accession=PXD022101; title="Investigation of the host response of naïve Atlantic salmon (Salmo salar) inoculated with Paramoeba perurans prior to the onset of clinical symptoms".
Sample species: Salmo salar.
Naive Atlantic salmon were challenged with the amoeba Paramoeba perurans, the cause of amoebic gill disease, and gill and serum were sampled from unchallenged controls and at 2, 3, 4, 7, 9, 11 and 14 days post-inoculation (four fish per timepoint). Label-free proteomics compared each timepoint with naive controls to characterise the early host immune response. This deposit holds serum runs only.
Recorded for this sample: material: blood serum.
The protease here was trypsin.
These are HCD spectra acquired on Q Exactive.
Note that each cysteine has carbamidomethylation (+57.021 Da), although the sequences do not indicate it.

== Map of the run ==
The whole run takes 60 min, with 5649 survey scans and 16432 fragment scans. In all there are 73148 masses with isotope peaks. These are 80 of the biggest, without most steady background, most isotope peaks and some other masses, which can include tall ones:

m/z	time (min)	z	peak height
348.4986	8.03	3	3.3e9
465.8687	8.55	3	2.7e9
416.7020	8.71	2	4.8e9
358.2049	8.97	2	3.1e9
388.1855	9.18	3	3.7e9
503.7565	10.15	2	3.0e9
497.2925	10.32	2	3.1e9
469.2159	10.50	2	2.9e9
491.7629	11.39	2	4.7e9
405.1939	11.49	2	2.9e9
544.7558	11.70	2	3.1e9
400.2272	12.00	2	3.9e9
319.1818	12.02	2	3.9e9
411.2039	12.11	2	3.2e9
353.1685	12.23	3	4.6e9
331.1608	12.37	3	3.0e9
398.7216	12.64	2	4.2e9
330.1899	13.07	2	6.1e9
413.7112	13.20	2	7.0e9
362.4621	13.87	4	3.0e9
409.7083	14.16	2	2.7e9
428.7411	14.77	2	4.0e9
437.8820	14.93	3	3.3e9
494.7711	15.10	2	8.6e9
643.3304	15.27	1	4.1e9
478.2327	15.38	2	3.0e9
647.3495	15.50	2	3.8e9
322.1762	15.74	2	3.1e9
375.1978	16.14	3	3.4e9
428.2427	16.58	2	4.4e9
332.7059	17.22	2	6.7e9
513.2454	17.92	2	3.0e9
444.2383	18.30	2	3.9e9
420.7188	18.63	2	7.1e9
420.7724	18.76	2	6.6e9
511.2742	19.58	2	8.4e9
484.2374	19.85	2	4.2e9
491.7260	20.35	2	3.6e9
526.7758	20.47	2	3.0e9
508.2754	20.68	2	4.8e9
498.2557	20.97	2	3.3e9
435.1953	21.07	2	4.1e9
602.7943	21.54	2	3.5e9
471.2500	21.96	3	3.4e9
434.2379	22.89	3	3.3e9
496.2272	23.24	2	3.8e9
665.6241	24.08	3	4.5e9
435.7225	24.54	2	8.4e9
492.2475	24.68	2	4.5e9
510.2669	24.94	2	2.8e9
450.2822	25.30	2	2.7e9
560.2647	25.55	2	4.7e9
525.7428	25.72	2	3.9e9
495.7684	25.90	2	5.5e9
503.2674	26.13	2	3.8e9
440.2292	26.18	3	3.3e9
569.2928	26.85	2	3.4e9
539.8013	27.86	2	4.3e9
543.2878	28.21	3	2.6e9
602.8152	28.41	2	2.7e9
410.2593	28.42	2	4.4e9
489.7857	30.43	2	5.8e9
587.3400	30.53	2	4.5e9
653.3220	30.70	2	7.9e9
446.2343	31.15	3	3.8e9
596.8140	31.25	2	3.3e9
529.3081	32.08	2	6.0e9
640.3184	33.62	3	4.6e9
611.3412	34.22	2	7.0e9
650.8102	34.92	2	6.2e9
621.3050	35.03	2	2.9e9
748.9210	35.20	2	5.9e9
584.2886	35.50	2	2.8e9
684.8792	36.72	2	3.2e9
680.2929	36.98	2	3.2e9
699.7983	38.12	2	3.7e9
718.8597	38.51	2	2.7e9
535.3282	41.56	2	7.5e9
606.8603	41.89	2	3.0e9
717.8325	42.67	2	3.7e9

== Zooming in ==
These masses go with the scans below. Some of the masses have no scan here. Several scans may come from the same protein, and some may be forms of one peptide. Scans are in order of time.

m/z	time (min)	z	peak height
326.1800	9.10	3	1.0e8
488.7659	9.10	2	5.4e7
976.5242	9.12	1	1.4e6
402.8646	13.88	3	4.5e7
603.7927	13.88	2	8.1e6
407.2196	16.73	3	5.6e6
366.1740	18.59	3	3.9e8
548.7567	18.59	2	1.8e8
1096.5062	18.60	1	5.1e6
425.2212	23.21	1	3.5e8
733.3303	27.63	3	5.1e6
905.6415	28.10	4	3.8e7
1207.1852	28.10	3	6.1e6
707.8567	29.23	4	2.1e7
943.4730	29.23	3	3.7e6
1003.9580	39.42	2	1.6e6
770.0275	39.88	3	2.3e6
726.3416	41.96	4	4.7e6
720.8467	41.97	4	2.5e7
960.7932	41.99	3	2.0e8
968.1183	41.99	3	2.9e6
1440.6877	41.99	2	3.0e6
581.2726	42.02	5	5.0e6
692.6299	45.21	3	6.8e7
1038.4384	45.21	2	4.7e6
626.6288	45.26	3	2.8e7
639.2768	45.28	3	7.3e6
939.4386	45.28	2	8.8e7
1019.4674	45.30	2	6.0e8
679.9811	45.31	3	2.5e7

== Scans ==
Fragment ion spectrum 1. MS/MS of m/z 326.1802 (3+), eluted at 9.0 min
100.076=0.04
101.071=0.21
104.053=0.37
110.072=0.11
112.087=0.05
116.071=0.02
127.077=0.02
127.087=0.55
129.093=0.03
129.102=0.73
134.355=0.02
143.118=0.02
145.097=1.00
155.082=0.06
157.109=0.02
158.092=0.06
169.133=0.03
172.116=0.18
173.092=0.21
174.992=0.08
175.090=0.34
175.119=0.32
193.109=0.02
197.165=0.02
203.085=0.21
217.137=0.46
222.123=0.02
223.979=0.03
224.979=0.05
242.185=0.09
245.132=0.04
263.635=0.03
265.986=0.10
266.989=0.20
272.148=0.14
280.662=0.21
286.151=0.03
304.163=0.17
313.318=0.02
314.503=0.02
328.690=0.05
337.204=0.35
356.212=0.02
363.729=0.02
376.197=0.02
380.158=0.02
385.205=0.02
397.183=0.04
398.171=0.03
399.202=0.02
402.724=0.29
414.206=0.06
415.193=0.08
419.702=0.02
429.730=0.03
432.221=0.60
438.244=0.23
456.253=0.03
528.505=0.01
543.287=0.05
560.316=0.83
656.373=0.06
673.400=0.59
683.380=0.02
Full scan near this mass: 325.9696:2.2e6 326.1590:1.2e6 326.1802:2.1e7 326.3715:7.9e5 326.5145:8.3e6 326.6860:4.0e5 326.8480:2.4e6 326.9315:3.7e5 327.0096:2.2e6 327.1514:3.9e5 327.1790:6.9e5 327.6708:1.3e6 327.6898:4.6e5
Matched peaks: [(175.119, "y1"), (304.163, "y2"), (432.221, "y3"), (560.316, "y4"), (280.662, "y4++"), (673.400, "y5"), (337.204, "y5++"), (402.724, "y6++"), (438.244, "y7++"), (173.092, "b2"), (157.109, "y1-H2O"), (158.092, "y1-NH3"), (286.151, "y2-H2O"), (414.206, "y3-H2O"), (415.193, "y3-NH3"), (543.287, "y4-NH3"), (272.148, "y4-NH3++"), (656.373, "y5-NH3"), (328.690, "y5-NH3++"), (429.730, "y7-NH3++"), (155.082, "b2-H2O"), (399.202, "b4-H2O"), (145.097, "a2"), (175.090, "internal AM-CO"), (203.085, "internal AM"), (217.137, "internal ML-CO"), (242.185, "internal LK"), (245.132, "internal ML"), (101.071, "Q immonium"), (104.053, "M immonium"), (112.087, "R-NH3 immonium")]
Leading candidate: TAMLKQER
Confidence: confident, 99%
Protein: Fibrinogen beta chain (LOC106578170, A0A1S3NAJ7)

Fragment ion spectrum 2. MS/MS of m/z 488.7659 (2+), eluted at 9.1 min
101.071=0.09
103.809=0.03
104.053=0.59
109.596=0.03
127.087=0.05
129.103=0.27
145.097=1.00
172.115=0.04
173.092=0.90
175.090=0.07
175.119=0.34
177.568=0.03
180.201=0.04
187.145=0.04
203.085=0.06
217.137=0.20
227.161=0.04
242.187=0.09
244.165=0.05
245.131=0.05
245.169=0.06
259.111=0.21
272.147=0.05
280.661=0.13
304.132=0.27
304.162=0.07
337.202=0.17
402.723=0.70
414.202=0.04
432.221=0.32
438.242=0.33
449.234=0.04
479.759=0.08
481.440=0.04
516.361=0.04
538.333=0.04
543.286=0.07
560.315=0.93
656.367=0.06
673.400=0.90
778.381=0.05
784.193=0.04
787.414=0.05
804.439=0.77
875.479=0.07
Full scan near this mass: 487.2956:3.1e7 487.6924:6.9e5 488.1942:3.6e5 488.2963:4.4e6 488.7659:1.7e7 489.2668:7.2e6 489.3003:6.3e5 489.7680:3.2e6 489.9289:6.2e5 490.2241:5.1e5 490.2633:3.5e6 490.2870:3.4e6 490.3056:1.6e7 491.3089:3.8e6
Same neutral mass as scan 1, in a different charge state and at about the same time. Recurring here: that scan's y2, y3, y4, y4++, y5, y5++, y6++ and y7++.
Matched peaks: [(175.119, "y1"), (304.162, "y2"), (432.221, "y3"), (560.315, "y4"), (280.661, "y4++"), (673.400, "y5"), (337.202, "y5++"), (804.439, "y6"), (402.723, "y6++"), (875.479, "y7"), (438.242, "y7++"), (173.092, "b2"), (304.132, "b3"), (543.286, "y4-NH3"), (272.147, "y4-NH3++"), (656.367, "y5-NH3"), (787.414, "y6-NH3"), (145.097, "a2"), (479.759, "p-H2O++"), (175.090, "internal AM-CO"), (203.085, "internal AM"), (217.137, "internal ML-CO"), (242.187, "internal LK"), (245.131, "internal ML"), (101.071, "Q immonium"), (104.053, "M immonium")]
Leading candidate: TAMLKQER
Confidence: confident, 99%
Protein: Fibrinogen beta chain (LOC106578170, A0A1S3NAJ7)

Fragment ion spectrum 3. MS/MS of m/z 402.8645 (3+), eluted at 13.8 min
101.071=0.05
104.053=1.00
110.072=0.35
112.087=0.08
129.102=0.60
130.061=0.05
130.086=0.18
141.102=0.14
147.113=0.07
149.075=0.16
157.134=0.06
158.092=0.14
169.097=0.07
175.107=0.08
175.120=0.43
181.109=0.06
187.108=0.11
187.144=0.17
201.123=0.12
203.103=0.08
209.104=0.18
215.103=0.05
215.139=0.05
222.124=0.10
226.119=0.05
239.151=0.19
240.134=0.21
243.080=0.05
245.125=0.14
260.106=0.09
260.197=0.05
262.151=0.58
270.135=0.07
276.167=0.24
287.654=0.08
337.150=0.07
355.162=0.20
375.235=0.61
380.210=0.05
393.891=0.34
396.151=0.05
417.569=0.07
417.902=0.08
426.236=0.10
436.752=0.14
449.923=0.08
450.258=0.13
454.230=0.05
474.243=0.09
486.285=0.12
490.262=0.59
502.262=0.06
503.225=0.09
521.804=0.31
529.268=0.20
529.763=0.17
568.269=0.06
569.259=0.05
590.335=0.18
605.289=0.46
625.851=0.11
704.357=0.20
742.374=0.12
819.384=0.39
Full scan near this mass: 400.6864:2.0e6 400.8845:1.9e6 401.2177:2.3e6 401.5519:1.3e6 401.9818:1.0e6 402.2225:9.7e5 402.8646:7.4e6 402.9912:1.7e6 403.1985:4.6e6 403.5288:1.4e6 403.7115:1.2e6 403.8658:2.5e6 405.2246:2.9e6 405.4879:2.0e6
Matched peaks: [(175.120, "y1"), (262.151, "y2"), (375.235, "y3"), (490.262, "y4"), (605.289, "y5"), (704.357, "y6"), (819.384, "y7"), (474.243, "y8++"), (260.106, "b2"), (503.225, "b4"), (158.092, "y1-NH3"), (245.125, "y2-NH3"), (529.268, "y9-H2O++"), (529.763, "y9-NH3++"), (243.080, "b2-NH3"), (187.108, "internal DV-CO"), (201.123, "internal LS"), (215.103, "internal DV"), (101.071, "Q immonium"), (104.053, "M immonium"), (112.087, "R-NH3 immonium")]
Leading candidate: MQKDVDDLSR
Confidence: confident, 99%
Protein: Fibrinogen beta chain (LOC106578170, A0A1S3NAJ7)

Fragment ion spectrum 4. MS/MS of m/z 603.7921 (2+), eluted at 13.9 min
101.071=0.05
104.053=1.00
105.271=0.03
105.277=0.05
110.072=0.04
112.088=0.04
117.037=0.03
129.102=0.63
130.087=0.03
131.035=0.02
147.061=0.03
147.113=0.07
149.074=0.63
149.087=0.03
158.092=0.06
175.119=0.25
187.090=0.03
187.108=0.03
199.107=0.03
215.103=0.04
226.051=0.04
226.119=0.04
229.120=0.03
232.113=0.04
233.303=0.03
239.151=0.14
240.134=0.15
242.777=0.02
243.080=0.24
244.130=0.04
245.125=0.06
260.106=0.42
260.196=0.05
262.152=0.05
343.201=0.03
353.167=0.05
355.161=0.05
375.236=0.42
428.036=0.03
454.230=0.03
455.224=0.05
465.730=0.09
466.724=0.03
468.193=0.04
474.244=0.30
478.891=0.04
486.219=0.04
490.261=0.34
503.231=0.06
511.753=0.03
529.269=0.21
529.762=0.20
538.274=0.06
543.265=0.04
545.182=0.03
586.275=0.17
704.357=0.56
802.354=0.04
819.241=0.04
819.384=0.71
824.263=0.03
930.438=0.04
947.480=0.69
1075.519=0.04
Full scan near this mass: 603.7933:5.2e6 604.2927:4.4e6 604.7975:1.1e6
The same neutral mass as scan 3, at another charge and at about the same time. The peaks in common include that scan's b4, y1, y2, y3, y4, y6, y7 and y8++.
Matched peaks: [(175.119, "y1"), (262.152, "y2"), (375.236, "y3"), (490.261, "y4"), (704.357, "y6"), (819.384, "y7"), (947.480, "y8"), (474.244, "y8++"), (538.274, "y9++"), (260.106, "b2"), (503.231, "b4"), (158.092, "y1-NH3"), (245.125, "y2-NH3"), (802.354, "y7-NH3"), (465.730, "y8-NH3++"), (529.269, "y9-H2O++"), (529.762, "y9-NH3++"), (243.080, "b2-NH3"), (232.113, "a2"), (187.108, "internal DV-CO"), (215.103, "internal DV"), (229.120, "internal DL"), (244.130, "internal KD"), (101.071, "Q immonium"), (104.053, "M immonium"), (112.088, "R-NH3 immonium")]
Leading candidate: MQKDVDDLSR
Confidence: confident, 99%
Protein: Fibrinogen beta chain (LOC106578170, A0A1S3NAJ7)

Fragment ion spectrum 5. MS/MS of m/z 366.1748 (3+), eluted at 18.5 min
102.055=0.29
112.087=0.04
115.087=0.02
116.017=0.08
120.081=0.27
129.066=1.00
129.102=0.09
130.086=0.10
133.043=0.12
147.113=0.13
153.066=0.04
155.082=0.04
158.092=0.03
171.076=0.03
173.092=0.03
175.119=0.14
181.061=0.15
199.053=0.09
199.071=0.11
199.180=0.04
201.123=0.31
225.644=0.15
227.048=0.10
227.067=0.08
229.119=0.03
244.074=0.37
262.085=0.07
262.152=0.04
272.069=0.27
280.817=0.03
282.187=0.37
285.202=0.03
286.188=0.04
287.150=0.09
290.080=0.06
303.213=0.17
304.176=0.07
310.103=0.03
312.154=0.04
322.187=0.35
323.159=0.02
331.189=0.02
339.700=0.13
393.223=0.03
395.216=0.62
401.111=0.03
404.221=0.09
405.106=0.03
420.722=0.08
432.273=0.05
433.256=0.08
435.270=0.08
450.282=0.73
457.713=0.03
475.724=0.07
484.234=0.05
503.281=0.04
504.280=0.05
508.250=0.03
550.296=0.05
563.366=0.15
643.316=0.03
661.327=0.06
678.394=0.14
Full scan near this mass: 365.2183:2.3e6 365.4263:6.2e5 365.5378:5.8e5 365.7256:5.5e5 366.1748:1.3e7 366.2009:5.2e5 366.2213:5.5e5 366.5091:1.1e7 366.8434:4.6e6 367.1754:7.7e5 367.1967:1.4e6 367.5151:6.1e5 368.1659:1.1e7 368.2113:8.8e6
Matched peaks: [(147.113, "y1"), (303.213, "y2"), (450.282, "y3"), (225.644, "y3++"), (563.366, "y4"), (282.187, "y4++"), (678.394, "y5"), (339.700, "y5++"), (404.221, "y6++"), (484.234, "y7++"), (323.159, "y7+++"), (290.080, "b2"), (129.102, "y1-H2O"), (130.086, "y1-NH3"), (285.202, "y2-H2O"), (286.188, "y2-NH3"), (432.273, "y3-H2O"), (433.256, "y3-NH3"), (331.189, "y5-NH3++"), (395.216, "y6-H2O++"), (475.724, "y7-NH3++"), (272.069, "b2-H2O"), (401.111, "b3-H2O"), (102.055, "a1"), (262.085, "a2"), (201.123, "internal DI-CO"), (229.119, "internal DI"), (304.176, "internal FR"), (405.106, "internal CED"), (112.087, "R-NH3 immonium"), (120.081, "F immonium"), (133.043, "C(cam) immonium")]
Leading candidate: ECEDIFRK
Confidence: confident, 99%
Protein: Fibrinogen beta chain (LOC106578170, A0A1S3NAJ7)

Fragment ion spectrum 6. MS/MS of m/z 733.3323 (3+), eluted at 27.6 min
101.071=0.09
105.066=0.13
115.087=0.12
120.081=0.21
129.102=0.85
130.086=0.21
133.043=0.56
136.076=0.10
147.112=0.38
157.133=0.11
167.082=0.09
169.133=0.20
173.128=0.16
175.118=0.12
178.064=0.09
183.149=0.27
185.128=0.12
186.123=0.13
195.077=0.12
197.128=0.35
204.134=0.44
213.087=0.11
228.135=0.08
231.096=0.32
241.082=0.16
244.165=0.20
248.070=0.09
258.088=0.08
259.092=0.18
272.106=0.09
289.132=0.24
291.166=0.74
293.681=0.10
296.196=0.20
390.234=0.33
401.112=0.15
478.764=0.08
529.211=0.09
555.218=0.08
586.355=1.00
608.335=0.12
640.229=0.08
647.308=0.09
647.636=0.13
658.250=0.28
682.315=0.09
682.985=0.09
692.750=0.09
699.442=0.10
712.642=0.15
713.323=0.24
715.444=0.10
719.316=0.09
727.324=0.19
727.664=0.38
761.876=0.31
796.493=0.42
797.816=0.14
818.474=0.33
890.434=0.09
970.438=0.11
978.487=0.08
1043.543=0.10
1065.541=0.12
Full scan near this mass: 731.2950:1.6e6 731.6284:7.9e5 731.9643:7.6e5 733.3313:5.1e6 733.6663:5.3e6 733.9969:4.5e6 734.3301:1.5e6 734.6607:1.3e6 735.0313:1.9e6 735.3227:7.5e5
Matched peaks: [(147.112, "y1"), (204.134, "y2"), (291.166, "y3"), (390.234, "y4"), (586.355, "y6"), (293.681, "y6++"), (699.442, "y7"), (796.493, "y8"), (478.764, "y9++"), (1043.543, "y10"), (890.434, "y16++"), (647.308, "y17+++"), (259.092, "b2"), (129.102, "y1-H2O"), (130.086, "y1-NH3"), (186.123, "y2-H2O"), (241.082, "b2-H2O"), (401.112, "b3-H2O"), (529.211, "b4-H2O"), (692.750, "b11-H2O++"), (797.816, "b13-H2O++"), (231.096, "a2"), (727.324, "p-H2O+++"), (727.664, "p-NH3+++"), (169.133, "internal PV-CO"), (197.128, "internal PV"), (248.070, "internal SC"), (258.088, "internal PC"), (289.132, "internal CK"), (296.196, "internal PVV"), (133.043, "C(cam) immonium"), (647.636, "y17+++ isotope")]
Leading candidate: EECKEPCTVSCPIPVVSGK and a sodium ion in place of a proton (+21.982 Da), position not fixed by the fragments
Confidence: probable, 90%
Protein: Fibrinogen beta chain (LOC106578170, A0A1S3NAJ7)

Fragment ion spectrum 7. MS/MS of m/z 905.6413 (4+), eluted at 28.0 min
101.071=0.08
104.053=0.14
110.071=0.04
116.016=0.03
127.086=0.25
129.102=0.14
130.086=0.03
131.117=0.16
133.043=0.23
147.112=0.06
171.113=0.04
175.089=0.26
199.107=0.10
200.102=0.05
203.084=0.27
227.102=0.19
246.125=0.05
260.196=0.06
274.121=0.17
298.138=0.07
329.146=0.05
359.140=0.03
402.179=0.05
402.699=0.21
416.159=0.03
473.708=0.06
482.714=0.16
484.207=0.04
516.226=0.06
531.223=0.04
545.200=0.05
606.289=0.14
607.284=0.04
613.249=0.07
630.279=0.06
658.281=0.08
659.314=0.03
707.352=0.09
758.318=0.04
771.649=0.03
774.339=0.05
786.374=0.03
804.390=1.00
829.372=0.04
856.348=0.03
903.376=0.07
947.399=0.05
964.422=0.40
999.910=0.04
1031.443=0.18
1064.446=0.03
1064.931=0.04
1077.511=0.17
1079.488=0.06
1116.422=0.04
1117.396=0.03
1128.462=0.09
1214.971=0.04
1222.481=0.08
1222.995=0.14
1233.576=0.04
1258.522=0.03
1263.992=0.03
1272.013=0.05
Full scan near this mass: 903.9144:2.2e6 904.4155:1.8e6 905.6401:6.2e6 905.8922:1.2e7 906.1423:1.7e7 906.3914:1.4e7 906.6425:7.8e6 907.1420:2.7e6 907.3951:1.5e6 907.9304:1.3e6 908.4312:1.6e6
Matched peaks: [(147.112, "y1"), (260.196, "y2"), (606.289, "y5"), (804.390, "y7"), (402.699, "y7++"), (964.422, "y8"), (482.714, "y8++"), (1077.511, "y9"), (1233.576, "y11"), (203.084, "b2"), (274.121, "b3"), (402.179, "b4"), (531.223, "b5"), (659.314, "b6"), (774.339, "b7"), (903.376, "b8"), (1031.443, "b9"), (516.226, "b9++"), (999.910, "b19++"), (1064.446, "b20++"), (1128.462, "b21++"), (1222.481, "b23++"), (1272.013, "b24++"), (129.102, "y1-H2O"), (130.086, "y1-NH3"), (786.374, "y7-H2O"), (947.399, "y8-NH3"), (473.708, "y8-H2O++"), (175.089, "a2"), (246.125, "a3"), (171.113, "internal PT-CO"), (199.107, "internal PT"), (200.102, "internal AQ"), (227.102, "internal PE"), (298.138, "internal PEA"), (329.146, "internal AQE"), (416.159, "internal CPTG"), (545.200, "internal PTGCE"), (658.281, "internal PTGCEL"), (101.071, "Q immonium"), (104.053, "M immonium"), (110.071, "H immonium"), (133.043, "C(cam) immonium")]
Leading candidate: AMAQEKDEQPEAGGCTHASEQMGVLCPTGCELK
Confidence: confident, 99%
Protein: Fibrinogen beta chain (LOC106578170, A0A1S3NAJ7)

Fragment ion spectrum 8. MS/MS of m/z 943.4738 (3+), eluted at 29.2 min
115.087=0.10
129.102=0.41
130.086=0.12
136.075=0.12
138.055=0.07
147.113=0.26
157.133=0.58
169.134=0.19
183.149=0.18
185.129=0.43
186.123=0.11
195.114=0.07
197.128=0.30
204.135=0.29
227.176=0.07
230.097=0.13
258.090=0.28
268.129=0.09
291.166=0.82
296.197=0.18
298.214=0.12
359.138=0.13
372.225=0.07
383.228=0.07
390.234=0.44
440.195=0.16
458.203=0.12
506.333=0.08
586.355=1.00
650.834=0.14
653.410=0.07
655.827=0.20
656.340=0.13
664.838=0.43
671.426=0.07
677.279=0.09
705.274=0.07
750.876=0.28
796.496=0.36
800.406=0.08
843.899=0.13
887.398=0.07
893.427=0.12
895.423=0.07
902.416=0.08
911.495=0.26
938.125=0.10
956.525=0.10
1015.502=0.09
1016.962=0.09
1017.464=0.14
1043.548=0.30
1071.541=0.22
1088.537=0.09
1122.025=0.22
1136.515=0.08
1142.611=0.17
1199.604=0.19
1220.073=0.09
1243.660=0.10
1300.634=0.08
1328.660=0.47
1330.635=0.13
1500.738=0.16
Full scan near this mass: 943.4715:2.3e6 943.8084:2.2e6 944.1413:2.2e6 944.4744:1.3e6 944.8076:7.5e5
Against scan 6, this peptide measures about 630.42 Da heavier. The peaks in common include that scan's y1, y2, y3, y4, y6, y8 and y10.
Matched peaks: [(147.113, "y1"), (204.135, "y2"), (291.166, "y3"), (390.234, "y4"), (586.355, "y6"), (796.496, "y8"), (956.525, "y9"), (1043.548, "y10"), (1142.611, "y11"), (1243.660, "y12"), (1500.738, "y14"), (750.876, "y14++"), (185.129, "b2"), (298.214, "b3"), (653.410, "b6"), (911.495, "b8"), (1071.541, "b9"), (1199.604, "b10"), (1328.660, "b11"), (664.838, "b11++"), (843.899, "b14++"), (893.427, "b15++"), (1016.962, "b17++"), (1122.025, "b19++"), (1220.073, "b21++"), (129.102, "y1-H2O"), (130.086, "y1-NH3"), (186.123, "y2-H2O"), (372.225, "y4-H2O"), (655.827, "b11-H2O++"), (157.133, "a2"), (169.134, "internal PV-CO"), (197.128, "internal PV"), (227.176, "internal IL"), (230.097, "internal PC-CO"), (258.090, "internal PC"), (296.197, "internal PVV"), (359.138, "internal PCT"), (383.228, "internal PVVS"), (458.203, "internal PCTV"), (506.333, "internal PIPVV"), (705.274, "internal PCTVSC"), (1017.464, "b17++ isotope")]
Leading candidate: AILAQREECKEPCTVSCPIPVVSGK
Confidence: confident, 99%
Protein: Fibrinogen beta chain (LOC106578170, A0A1S3NAJ7)

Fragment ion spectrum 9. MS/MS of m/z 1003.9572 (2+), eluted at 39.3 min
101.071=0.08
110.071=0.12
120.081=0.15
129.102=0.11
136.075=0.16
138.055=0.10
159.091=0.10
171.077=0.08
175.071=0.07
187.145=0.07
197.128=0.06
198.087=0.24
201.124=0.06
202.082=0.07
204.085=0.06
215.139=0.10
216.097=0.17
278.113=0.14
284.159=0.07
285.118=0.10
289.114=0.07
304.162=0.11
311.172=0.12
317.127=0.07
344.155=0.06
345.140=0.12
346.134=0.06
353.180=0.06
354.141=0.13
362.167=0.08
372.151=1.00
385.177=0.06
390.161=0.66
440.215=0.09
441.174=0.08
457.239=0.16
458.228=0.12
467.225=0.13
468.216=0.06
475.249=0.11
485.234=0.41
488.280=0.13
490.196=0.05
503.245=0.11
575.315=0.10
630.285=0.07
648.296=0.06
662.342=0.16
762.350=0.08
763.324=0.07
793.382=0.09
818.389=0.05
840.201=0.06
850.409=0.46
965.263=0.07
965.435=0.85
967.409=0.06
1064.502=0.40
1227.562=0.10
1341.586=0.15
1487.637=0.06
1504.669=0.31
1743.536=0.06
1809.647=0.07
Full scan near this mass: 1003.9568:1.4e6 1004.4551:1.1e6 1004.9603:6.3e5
Matched peaks: [(304.162, "y2"), (488.280, "y4"), (575.315, "y5"), (662.342, "y6"), (793.382, "y7"), (850.409, "y8"), (965.435, "y9"), (1064.502, "y10"), (1227.562, "y11"), (1341.586, "y12"), (1504.669, "y13"), (175.071, "b2"), (289.114, "b3"), (390.161, "b4"), (503.245, "b5"), (1487.637, "y13-NH3"), (372.151, "b4-H2O"), (485.234, "b5-H2O"), (648.296, "b6-H2O"), (762.350, "b7-H2O"), (763.324, "b7-NH3"), (362.167, "a4"), (475.249, "a5"), (187.145, "internal TI-CO"), (197.128, "internal TI-H2O"), (198.087, "internal NT-H2O"), (202.082, "internal SN"), (215.139, "internal TI"), (216.097, "internal NT"), (278.113, "internal YN"), (441.174, "internal YNY"), (136.075, "Y immonium")]
Leading candidate: SSNTIYNYVDGMSSALRE
Confidence: confident, 99%
Protein: Fibrinogen beta chain (LOC106578170, A0A1S3NAJ7)

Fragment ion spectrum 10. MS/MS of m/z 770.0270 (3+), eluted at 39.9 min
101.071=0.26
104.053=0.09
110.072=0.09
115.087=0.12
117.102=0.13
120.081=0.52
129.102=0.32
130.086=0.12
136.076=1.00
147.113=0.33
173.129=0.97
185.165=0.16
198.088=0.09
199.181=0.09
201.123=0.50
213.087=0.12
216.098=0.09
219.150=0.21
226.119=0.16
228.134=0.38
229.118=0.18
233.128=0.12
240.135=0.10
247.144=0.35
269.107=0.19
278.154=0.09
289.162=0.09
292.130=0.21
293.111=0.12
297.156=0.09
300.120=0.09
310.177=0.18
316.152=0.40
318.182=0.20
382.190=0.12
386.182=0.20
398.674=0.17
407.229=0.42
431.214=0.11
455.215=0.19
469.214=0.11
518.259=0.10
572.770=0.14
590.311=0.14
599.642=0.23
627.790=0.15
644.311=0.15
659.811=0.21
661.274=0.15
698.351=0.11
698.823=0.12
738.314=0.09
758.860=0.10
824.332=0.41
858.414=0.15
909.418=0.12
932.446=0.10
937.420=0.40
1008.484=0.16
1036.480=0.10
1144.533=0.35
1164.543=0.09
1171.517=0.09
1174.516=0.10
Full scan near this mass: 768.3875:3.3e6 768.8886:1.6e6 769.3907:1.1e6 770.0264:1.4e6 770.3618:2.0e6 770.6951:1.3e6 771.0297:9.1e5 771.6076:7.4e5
Matched peaks: [(147.113, "y1"), (310.177, "y2"), (407.229, "y3"), (698.351, "y5"), (932.446, "y7"), (1144.533, "y9"), (572.770, "y9++"), (386.182, "b4"), (661.274, "b7"), (824.332, "b8"), (937.420, "b9"), (469.214, "b9++"), (1036.480, "b10"), (1164.543, "b11"), (129.102, "y1-H2O"), (130.086, "y1-NH3"), (518.259, "y4-NH3"), (627.790, "y10-H2O++"), (300.120, "internal PDS"), (738.314, "internal PDSFYQ"), (101.071, "Q immonium"), (104.053, "M immonium"), (120.081, "F immonium"), (136.076, "Y immonium")]
Leading candidate: GGRDSGMYLVQPDSFYQPYK
Confidence: confident, 99%
Protein: Fibrinogen beta chain (LOC106578170, A0A1S3NAJ7)

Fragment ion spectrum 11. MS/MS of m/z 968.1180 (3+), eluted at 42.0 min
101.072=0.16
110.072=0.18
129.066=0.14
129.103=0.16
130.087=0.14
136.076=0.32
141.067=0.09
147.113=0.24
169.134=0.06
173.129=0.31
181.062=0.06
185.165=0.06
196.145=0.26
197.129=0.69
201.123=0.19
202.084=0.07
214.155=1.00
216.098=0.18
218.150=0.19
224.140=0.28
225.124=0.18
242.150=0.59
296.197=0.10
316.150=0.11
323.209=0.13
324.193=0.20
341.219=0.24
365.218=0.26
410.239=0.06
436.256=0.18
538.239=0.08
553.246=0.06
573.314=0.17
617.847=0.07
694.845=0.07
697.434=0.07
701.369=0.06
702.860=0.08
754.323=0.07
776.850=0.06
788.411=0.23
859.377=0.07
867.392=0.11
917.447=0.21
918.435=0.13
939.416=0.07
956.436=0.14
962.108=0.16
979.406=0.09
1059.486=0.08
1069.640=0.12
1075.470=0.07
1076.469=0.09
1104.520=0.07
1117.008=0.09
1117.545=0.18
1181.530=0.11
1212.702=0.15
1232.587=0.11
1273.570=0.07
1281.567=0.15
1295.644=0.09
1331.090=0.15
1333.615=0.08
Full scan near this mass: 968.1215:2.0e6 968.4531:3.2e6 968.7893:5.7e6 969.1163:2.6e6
Matched peaks: [(147.113, "y1"), (218.150, "y2"), (365.218, "y3"), (436.256, "y4"), (573.314, "y5"), (701.369, "y6"), (788.411, "y7"), (917.447, "y8"), (1117.545, "y10"), (1232.587, "y11"), (1333.615, "y12"), (1059.486, "y19++"), (1281.567, "y23++"), (1331.090, "y24++"), (242.150, "b2"), (341.219, "b3"), (979.406, "b9"), (129.103, "y1-H2O"), (130.087, "y1-NH3"), (201.123, "y2-NH3"), (224.140, "b2-H2O"), (225.124, "b2-NH3"), (323.209, "b3-H2O"), (324.193, "b3-NH3"), (410.239, "b4-H2O"), (1075.470, "b10-NH3"), (101.072, "a1"), (214.155, "a2"), (962.108, "p-H2O+++"), (202.084, "internal SN"), (216.098, "internal SQ"), (316.150, "internal DSL"), (110.072, "H immonium"), (136.076, "Y immonium"), (1076.469, "b10-NH3 isotope")]
Leading candidate: QLVSNENGDLVSQYTDSLESQHAFAK and a sodium ion in place of a proton (+21.982 Da), position not fixed by the fragments
Confidence: probable, 90%
Protein: Fibrinogen beta chain (LOC106578170, A0A1S3NAJ7)

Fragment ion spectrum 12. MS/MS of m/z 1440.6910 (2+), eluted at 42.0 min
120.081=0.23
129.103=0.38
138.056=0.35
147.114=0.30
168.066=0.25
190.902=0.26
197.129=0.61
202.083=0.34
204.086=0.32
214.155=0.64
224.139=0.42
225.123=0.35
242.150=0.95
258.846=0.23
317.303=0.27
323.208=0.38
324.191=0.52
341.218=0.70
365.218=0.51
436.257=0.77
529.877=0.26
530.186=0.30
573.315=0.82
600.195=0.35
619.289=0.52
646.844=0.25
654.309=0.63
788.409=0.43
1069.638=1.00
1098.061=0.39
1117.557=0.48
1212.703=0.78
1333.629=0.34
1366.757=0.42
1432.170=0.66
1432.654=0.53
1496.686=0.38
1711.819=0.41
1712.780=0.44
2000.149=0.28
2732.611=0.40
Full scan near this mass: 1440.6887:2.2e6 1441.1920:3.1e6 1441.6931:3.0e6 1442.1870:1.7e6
Against scan 11, this peptide measures about 21.96 Da lighter. The peaks in common include that scan's b3, y1, y3, y4, y5, y7, y10 and y12.
Matched peaks: [(147.114, "y1"), (365.218, "y3"), (436.257, "y4"), (573.315, "y5"), (788.409, "y7"), (1117.557, "y10"), (1333.629, "y12"), (1496.686, "y13"), (1711.819, "y15"), (242.150, "b2"), (341.218, "b3"), (129.103, "y1-H2O"), (224.139, "b2-H2O"), (225.123, "b2-NH3"), (323.208, "b3-H2O"), (324.191, "b3-NH3"), (654.309, "b6-NH3"), (214.155, "a2"), (1432.170, "p-NH3++"), (202.083, "internal SN"), (120.081, "F immonium")]
Leading candidate: QLVSNENGDLVSQYTDSLESQHAFAK
Confidence: probable, 90%
Protein: Fibrinogen beta chain (LOC106578170, A0A1S3NAJ7)

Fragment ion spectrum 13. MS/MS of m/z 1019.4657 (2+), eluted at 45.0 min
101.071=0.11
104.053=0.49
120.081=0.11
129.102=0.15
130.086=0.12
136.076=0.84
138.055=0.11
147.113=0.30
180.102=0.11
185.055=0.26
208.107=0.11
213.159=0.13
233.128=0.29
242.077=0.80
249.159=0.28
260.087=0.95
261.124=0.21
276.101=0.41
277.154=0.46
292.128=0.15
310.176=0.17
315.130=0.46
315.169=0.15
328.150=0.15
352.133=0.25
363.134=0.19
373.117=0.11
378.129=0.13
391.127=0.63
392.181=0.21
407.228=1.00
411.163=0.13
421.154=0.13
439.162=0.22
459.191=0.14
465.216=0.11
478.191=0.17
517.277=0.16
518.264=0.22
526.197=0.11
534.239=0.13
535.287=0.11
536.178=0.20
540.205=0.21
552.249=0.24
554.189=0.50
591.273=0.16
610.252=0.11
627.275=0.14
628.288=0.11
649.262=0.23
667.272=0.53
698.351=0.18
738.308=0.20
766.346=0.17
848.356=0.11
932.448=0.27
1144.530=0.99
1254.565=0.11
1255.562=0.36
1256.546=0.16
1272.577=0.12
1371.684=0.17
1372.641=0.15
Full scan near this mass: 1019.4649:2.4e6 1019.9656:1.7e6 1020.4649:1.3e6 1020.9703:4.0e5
Compared with scan 10, the neutral mass is about 270.14 Da lighter. Recurring here: that scan's y1, y2, y3, y5, y7 and y9. Moved by the same mass: that scan's b7 to 391.127 (b4 here), b8 to 554.189 (b5 here), b9 to 667.272 (b6 here), b10 to 766.346 (b7 here).
Matched peaks: [(147.113, "y1"), (310.176, "y2"), (407.228, "y3"), (535.287, "y4"), (698.351, "y5"), (932.448, "y7"), (1144.530, "y9"), (1272.577, "y10"), (260.087, "b3"), (391.127, "b4"), (554.189, "b5"), (667.272, "b6"), (766.346, "b7"), (129.102, "y1-H2O"), (130.086, "y1-NH3"), (517.277, "y4-H2O"), (518.264, "y4-NH3"), (1254.565, "y10-H2O"), (1255.562, "y10-NH3"), (628.288, "y10-NH3++"), (185.055, "b2-H2O"), (242.077, "b3-H2O"), (373.117, "b4-H2O"), (536.178, "b5-H2O"), (649.262, "b6-H2O"), (363.134, "a4"), (526.197, "a5"), (213.159, "internal LV"), (233.128, "internal PY-CO"), (249.159, "internal YL-CO"), (261.124, "internal PY"), (276.101, "internal SGM"), (277.154, "internal YL"), (292.128, "internal YQ"), (352.133, "internal GMY"), (439.162, "internal SGMY"), (465.216, "internal GMYL"), (610.252, "internal PDSFY"), (738.308, "internal PDSFYQ"), (101.071, "Q immonium"), (104.053, "M immonium"), (120.081, "F immonium"), (136.076, "Y immonium")]
Leading candidate: DSGMYLVQPDSFYQPYK
Confidence: confident, 99%
Protein: Fibrinogen beta chain (LOC106578170, A0A1S3NAJ7)

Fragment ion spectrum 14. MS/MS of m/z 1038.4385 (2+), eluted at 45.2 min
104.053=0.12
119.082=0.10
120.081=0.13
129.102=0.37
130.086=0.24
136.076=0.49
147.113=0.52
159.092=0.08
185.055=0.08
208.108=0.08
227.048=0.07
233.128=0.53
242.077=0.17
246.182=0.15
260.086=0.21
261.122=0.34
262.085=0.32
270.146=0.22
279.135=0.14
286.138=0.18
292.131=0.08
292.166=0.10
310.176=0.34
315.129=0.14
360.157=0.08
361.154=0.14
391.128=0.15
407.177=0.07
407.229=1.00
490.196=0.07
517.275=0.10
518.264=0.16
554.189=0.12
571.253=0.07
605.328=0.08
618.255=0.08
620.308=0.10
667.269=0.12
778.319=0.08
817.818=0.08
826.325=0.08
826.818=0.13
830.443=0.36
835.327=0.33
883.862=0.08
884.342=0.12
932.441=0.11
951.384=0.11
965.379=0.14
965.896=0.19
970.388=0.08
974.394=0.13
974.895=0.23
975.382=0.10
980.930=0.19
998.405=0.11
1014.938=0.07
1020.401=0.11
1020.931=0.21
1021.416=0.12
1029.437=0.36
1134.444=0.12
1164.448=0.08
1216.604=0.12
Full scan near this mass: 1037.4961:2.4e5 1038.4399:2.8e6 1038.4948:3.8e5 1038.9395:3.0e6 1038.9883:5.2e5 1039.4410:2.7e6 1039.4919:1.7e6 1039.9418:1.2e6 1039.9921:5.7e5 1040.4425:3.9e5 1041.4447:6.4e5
Relative to scan 13, the neutral mass is about 37.95 Da heavier. Shared peaks include scan 13's b3, b4, b5, b6, y1, y2, y3 and y7.
Matched peaks: [(147.113, "y1"), (310.176, "y2"), (407.229, "y3"), (932.441, "y7"), (980.930, "y16++"), (260.086, "b3"), (391.128, "b4"), (554.189, "b5"), (667.269, "b6"), (129.102, "y1-H2O"), (130.086, "y1-NH3"), (292.166, "y2-H2O"), (517.275, "y4-H2O"), (518.264, "y4-NH3"), (1164.448, "y9-H2O"), (185.055, "b2-H2O"), (242.077, "b3-H2O"), (1029.437, "p-H2O++"), (233.128, "internal PY-CO"), (261.122, "internal PY"), (292.131, "internal YQ"), (104.053, "M immonium"), (120.081, "F immonium"), (136.076, "Y immonium")]
Leading candidate: DSGMYLVQPDSFYQPYK and a calcium ion in place of two protons (+37.947 Da), position not fixed by the fragments
Confidence: probable, 90%
Protein: Fibrinogen beta chain (LOC106578170, A0A1S3NAJ7)

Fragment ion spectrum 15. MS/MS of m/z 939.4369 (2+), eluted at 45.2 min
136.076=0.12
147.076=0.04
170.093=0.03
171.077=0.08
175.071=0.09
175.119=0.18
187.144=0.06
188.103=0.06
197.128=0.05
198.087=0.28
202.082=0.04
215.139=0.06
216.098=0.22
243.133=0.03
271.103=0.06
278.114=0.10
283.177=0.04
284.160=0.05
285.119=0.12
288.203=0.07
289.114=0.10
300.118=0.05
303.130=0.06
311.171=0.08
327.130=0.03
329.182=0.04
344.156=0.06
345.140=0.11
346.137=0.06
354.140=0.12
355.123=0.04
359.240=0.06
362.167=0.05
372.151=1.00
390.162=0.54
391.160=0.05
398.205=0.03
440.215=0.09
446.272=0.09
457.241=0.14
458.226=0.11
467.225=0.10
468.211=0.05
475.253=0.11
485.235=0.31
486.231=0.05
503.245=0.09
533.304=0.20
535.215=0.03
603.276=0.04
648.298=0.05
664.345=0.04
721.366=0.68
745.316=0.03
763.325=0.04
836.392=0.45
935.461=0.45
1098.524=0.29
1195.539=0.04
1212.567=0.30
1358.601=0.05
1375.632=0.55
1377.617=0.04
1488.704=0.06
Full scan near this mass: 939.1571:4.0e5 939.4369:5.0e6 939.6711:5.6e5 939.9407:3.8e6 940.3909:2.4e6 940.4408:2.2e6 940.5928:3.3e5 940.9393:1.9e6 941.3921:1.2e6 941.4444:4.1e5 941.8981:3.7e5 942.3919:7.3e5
Against scan 9, the neutral mass is about 129.04 Da lighter. Shared peaks include scan 9's b2, b3, b4 and b5. Shifted by that mass: scan 9's y2 to 175.119 (y1 here), y4 to 359.240 (y3 here), y5 to 446.272 (y4 here), y6 to 533.304 (y5 here), y7 to 664.345 (y6 here).
Matched peaks: [(175.119, "y1"), (288.203, "y2"), (359.240, "y3"), (446.272, "y4"), (533.304, "y5"), (664.345, "y6"), (721.366, "y7"), (836.392, "y8"), (935.461, "y9"), (1098.524, "y10"), (1212.567, "y11"), (1375.632, "y12"), (1488.704, "y13"), (175.071, "b2"), (289.114, "b3"), (390.162, "b4"), (503.245, "b5"), (1195.539, "y11-NH3"), (1358.601, "y12-NH3"), (271.103, "b3-H2O"), (372.151, "b4-H2O"), (485.235, "b5-H2O"), (648.298, "b6-H2O"), (763.325, "b7-NH3"), (147.076, "a2"), (362.167, "a4"), (475.253, "a5"), (187.144, "internal TI-CO"), (188.103, "internal NT-CO"), (197.128, "internal TI-H2O"), (198.087, "internal NT-H2O"), (202.082, "internal SN"), (215.139, "internal TI"), (216.098, "internal NT"), (278.114, "internal YN"), (285.119, "internal SNT-H2O"), (303.130, "internal SNT"), (311.171, "internal NTI-H2O"), (329.182, "internal NTI"), (136.076, "Y immonium")]
Leading candidate: SSNTIYNYVDGMSSALR
Confidence: confident, 99%
Protein: Fibrinogen beta chain (LOC106578170, A0A1S3NAJ7)

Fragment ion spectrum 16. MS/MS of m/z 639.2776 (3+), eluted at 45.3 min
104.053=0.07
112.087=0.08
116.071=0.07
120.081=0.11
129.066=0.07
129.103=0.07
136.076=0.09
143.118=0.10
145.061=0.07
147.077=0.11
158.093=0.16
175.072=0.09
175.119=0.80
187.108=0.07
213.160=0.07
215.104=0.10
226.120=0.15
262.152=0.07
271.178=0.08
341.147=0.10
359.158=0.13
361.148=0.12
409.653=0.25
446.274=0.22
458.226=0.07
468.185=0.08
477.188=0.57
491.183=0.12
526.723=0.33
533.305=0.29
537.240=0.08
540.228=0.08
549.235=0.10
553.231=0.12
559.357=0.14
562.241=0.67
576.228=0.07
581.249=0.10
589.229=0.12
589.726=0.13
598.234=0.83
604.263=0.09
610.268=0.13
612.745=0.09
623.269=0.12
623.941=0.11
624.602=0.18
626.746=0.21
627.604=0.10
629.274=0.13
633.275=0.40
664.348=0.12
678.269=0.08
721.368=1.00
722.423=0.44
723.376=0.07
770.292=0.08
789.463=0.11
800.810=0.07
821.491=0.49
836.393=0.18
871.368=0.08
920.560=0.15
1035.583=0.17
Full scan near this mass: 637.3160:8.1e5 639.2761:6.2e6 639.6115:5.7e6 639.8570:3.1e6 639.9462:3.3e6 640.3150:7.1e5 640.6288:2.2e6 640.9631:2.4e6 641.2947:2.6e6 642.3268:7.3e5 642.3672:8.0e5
Matched peaks: [(175.119, "y1"), (446.274, "y4"), (533.305, "y5"), (664.348, "y6"), (721.368, "y7"), (610.268, "y16+++"), (175.072, "b2"), (158.093, "y1-NH3"), (271.178, "y2-NH3"), (147.077, "a2"), (633.275, "p-H2O+++"), (104.053, "M immonium"), (112.087, "R-NH3 immonium"), (136.076, "Y immonium")]
Leading candidate: SSNTIYNYVDGMSSALR + a calcium ion in place of two protons (+37.947 Da) (site open)
Confidence: possible, 40%
Protein: Fibrinogen beta chain (LOC106578170, A0A1S3NAJ7), if the peptide is right

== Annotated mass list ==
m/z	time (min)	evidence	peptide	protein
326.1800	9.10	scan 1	TAMLKQER	Fibrinogen beta chain (A0A1S3NAJ7)
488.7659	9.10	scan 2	TAMLKQER	Fibrinogen beta chain (A0A1S3NAJ7)
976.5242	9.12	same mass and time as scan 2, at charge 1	TAMLKQER	Fibrinogen beta chain (A0A1S3NAJ7)
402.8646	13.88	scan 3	MQKDVDDLSR	Fibrinogen beta chain (A0A1S3NAJ7)
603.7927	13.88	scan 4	MQKDVDDLSR	Fibrinogen beta chain (A0A1S3NAJ7)
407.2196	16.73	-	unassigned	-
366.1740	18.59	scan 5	ECEDIFRK	Fibrinogen beta chain (A0A1S3NAJ7)
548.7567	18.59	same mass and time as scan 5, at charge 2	ECEDIFRK	Fibrinogen beta chain (A0A1S3NAJ7)
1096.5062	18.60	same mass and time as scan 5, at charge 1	ECEDIFRK	Fibrinogen beta chain (A0A1S3NAJ7)
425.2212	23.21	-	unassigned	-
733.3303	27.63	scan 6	EECKEPCTVSCPIPVVSGK + a sodium ion in place of a proton (+21.982 Da) (site open)	Fibrinogen beta chain (A0A1S3NAJ7)
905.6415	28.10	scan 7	AMAQEKDEQPEAGGCTHASEQMGVLCPTGCELK	Fibrinogen beta chain (A0A1S3NAJ7)
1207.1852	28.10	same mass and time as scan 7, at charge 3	AMAQEKDEQPEAGGCTHASEQMGVLCPTGCELK	Fibrinogen beta chain (A0A1S3NAJ7)
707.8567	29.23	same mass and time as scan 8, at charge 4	AILAQREECKEPCTVSCPIPVVSGK	Fibrinogen beta chain (A0A1S3NAJ7)
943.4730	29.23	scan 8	AILAQREECKEPCTVSCPIPVVSGK	Fibrinogen beta chain (A0A1S3NAJ7)
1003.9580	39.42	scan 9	SSNTIYNYVDGMSSALRE	Fibrinogen beta chain (A0A1S3NAJ7)
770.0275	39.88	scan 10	GGRDSGMYLVQPDSFYQPYK	Fibrinogen beta chain (A0A1S3NAJ7)
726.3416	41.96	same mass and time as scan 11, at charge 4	QLVSNENGDLVSQYTDSLESQHAFAK + a sodium ion in place of a proton (+21.982 Da) (site open)	Fibrinogen beta chain (A0A1S3NAJ7)
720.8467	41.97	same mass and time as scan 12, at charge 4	QLVSNENGDLVSQYTDSLESQHAFAK	Fibrinogen beta chain (A0A1S3NAJ7)
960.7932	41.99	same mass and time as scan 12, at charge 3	QLVSNENGDLVSQYTDSLESQHAFAK	Fibrinogen beta chain (A0A1S3NAJ7)
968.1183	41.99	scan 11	QLVSNENGDLVSQYTDSLESQHAFAK and a sodium ion in place of a proton (+21.982 Da), position not fixed by the fragments	Fibrinogen beta chain (A0A1S3NAJ7)
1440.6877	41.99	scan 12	QLVSNENGDLVSQYTDSLESQHAFAK	Fibrinogen beta chain (A0A1S3NAJ7)
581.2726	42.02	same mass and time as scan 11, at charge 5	QLVSNENGDLVSQYTDSLESQHAFAK, carrying a sodium ion in place of a proton (+21.982 Da) at an undetermined site	Fibrinogen beta chain (A0A1S3NAJ7)
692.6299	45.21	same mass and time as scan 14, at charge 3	DSGMYLVQPDSFYQPYK + a calcium ion in place of two protons (+37.947 Da) (site open)	Fibrinogen beta chain (A0A1S3NAJ7)
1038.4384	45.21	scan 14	DSGMYLVQPDSFYQPYK with a calcium ion in place of two protons (+37.947 Da); the site is not settled	Fibrinogen beta chain (A0A1S3NAJ7)
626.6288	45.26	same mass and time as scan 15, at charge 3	SSNTIYNYVDGMSSALR	Fibrinogen beta chain (A0A1S3NAJ7)
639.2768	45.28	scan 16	SSNTIYNYVDGMSSALR + a calcium ion in place of two protons (+37.947 Da) (site open) (only a guess)	Fibrinogen beta chain (A0A1S3NAJ7), if the peptide is right
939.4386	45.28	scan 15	SSNTIYNYVDGMSSALR	Fibrinogen beta chain (A0A1S3NAJ7)
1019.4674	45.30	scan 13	DSGMYLVQPDSFYQPYK	Fibrinogen beta chain (A0A1S3NAJ7)
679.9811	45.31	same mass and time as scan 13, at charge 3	DSGMYLVQPDSFYQPYK	Fibrinogen beta chain (A0A1S3NAJ7)

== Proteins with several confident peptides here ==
- Scans 1, 2, 3, 4, 5, 6, 7, 8, 9, 10, 11, 12, 13, 14 and 15: 11 peptides of Fibrinogen beta chain (LOC106578170, A0A1S3NAJ7). These scans cover residues 77-117, 126-153, 155-180 and 211-263 of its 486 residues. Scan 16 may belong here too.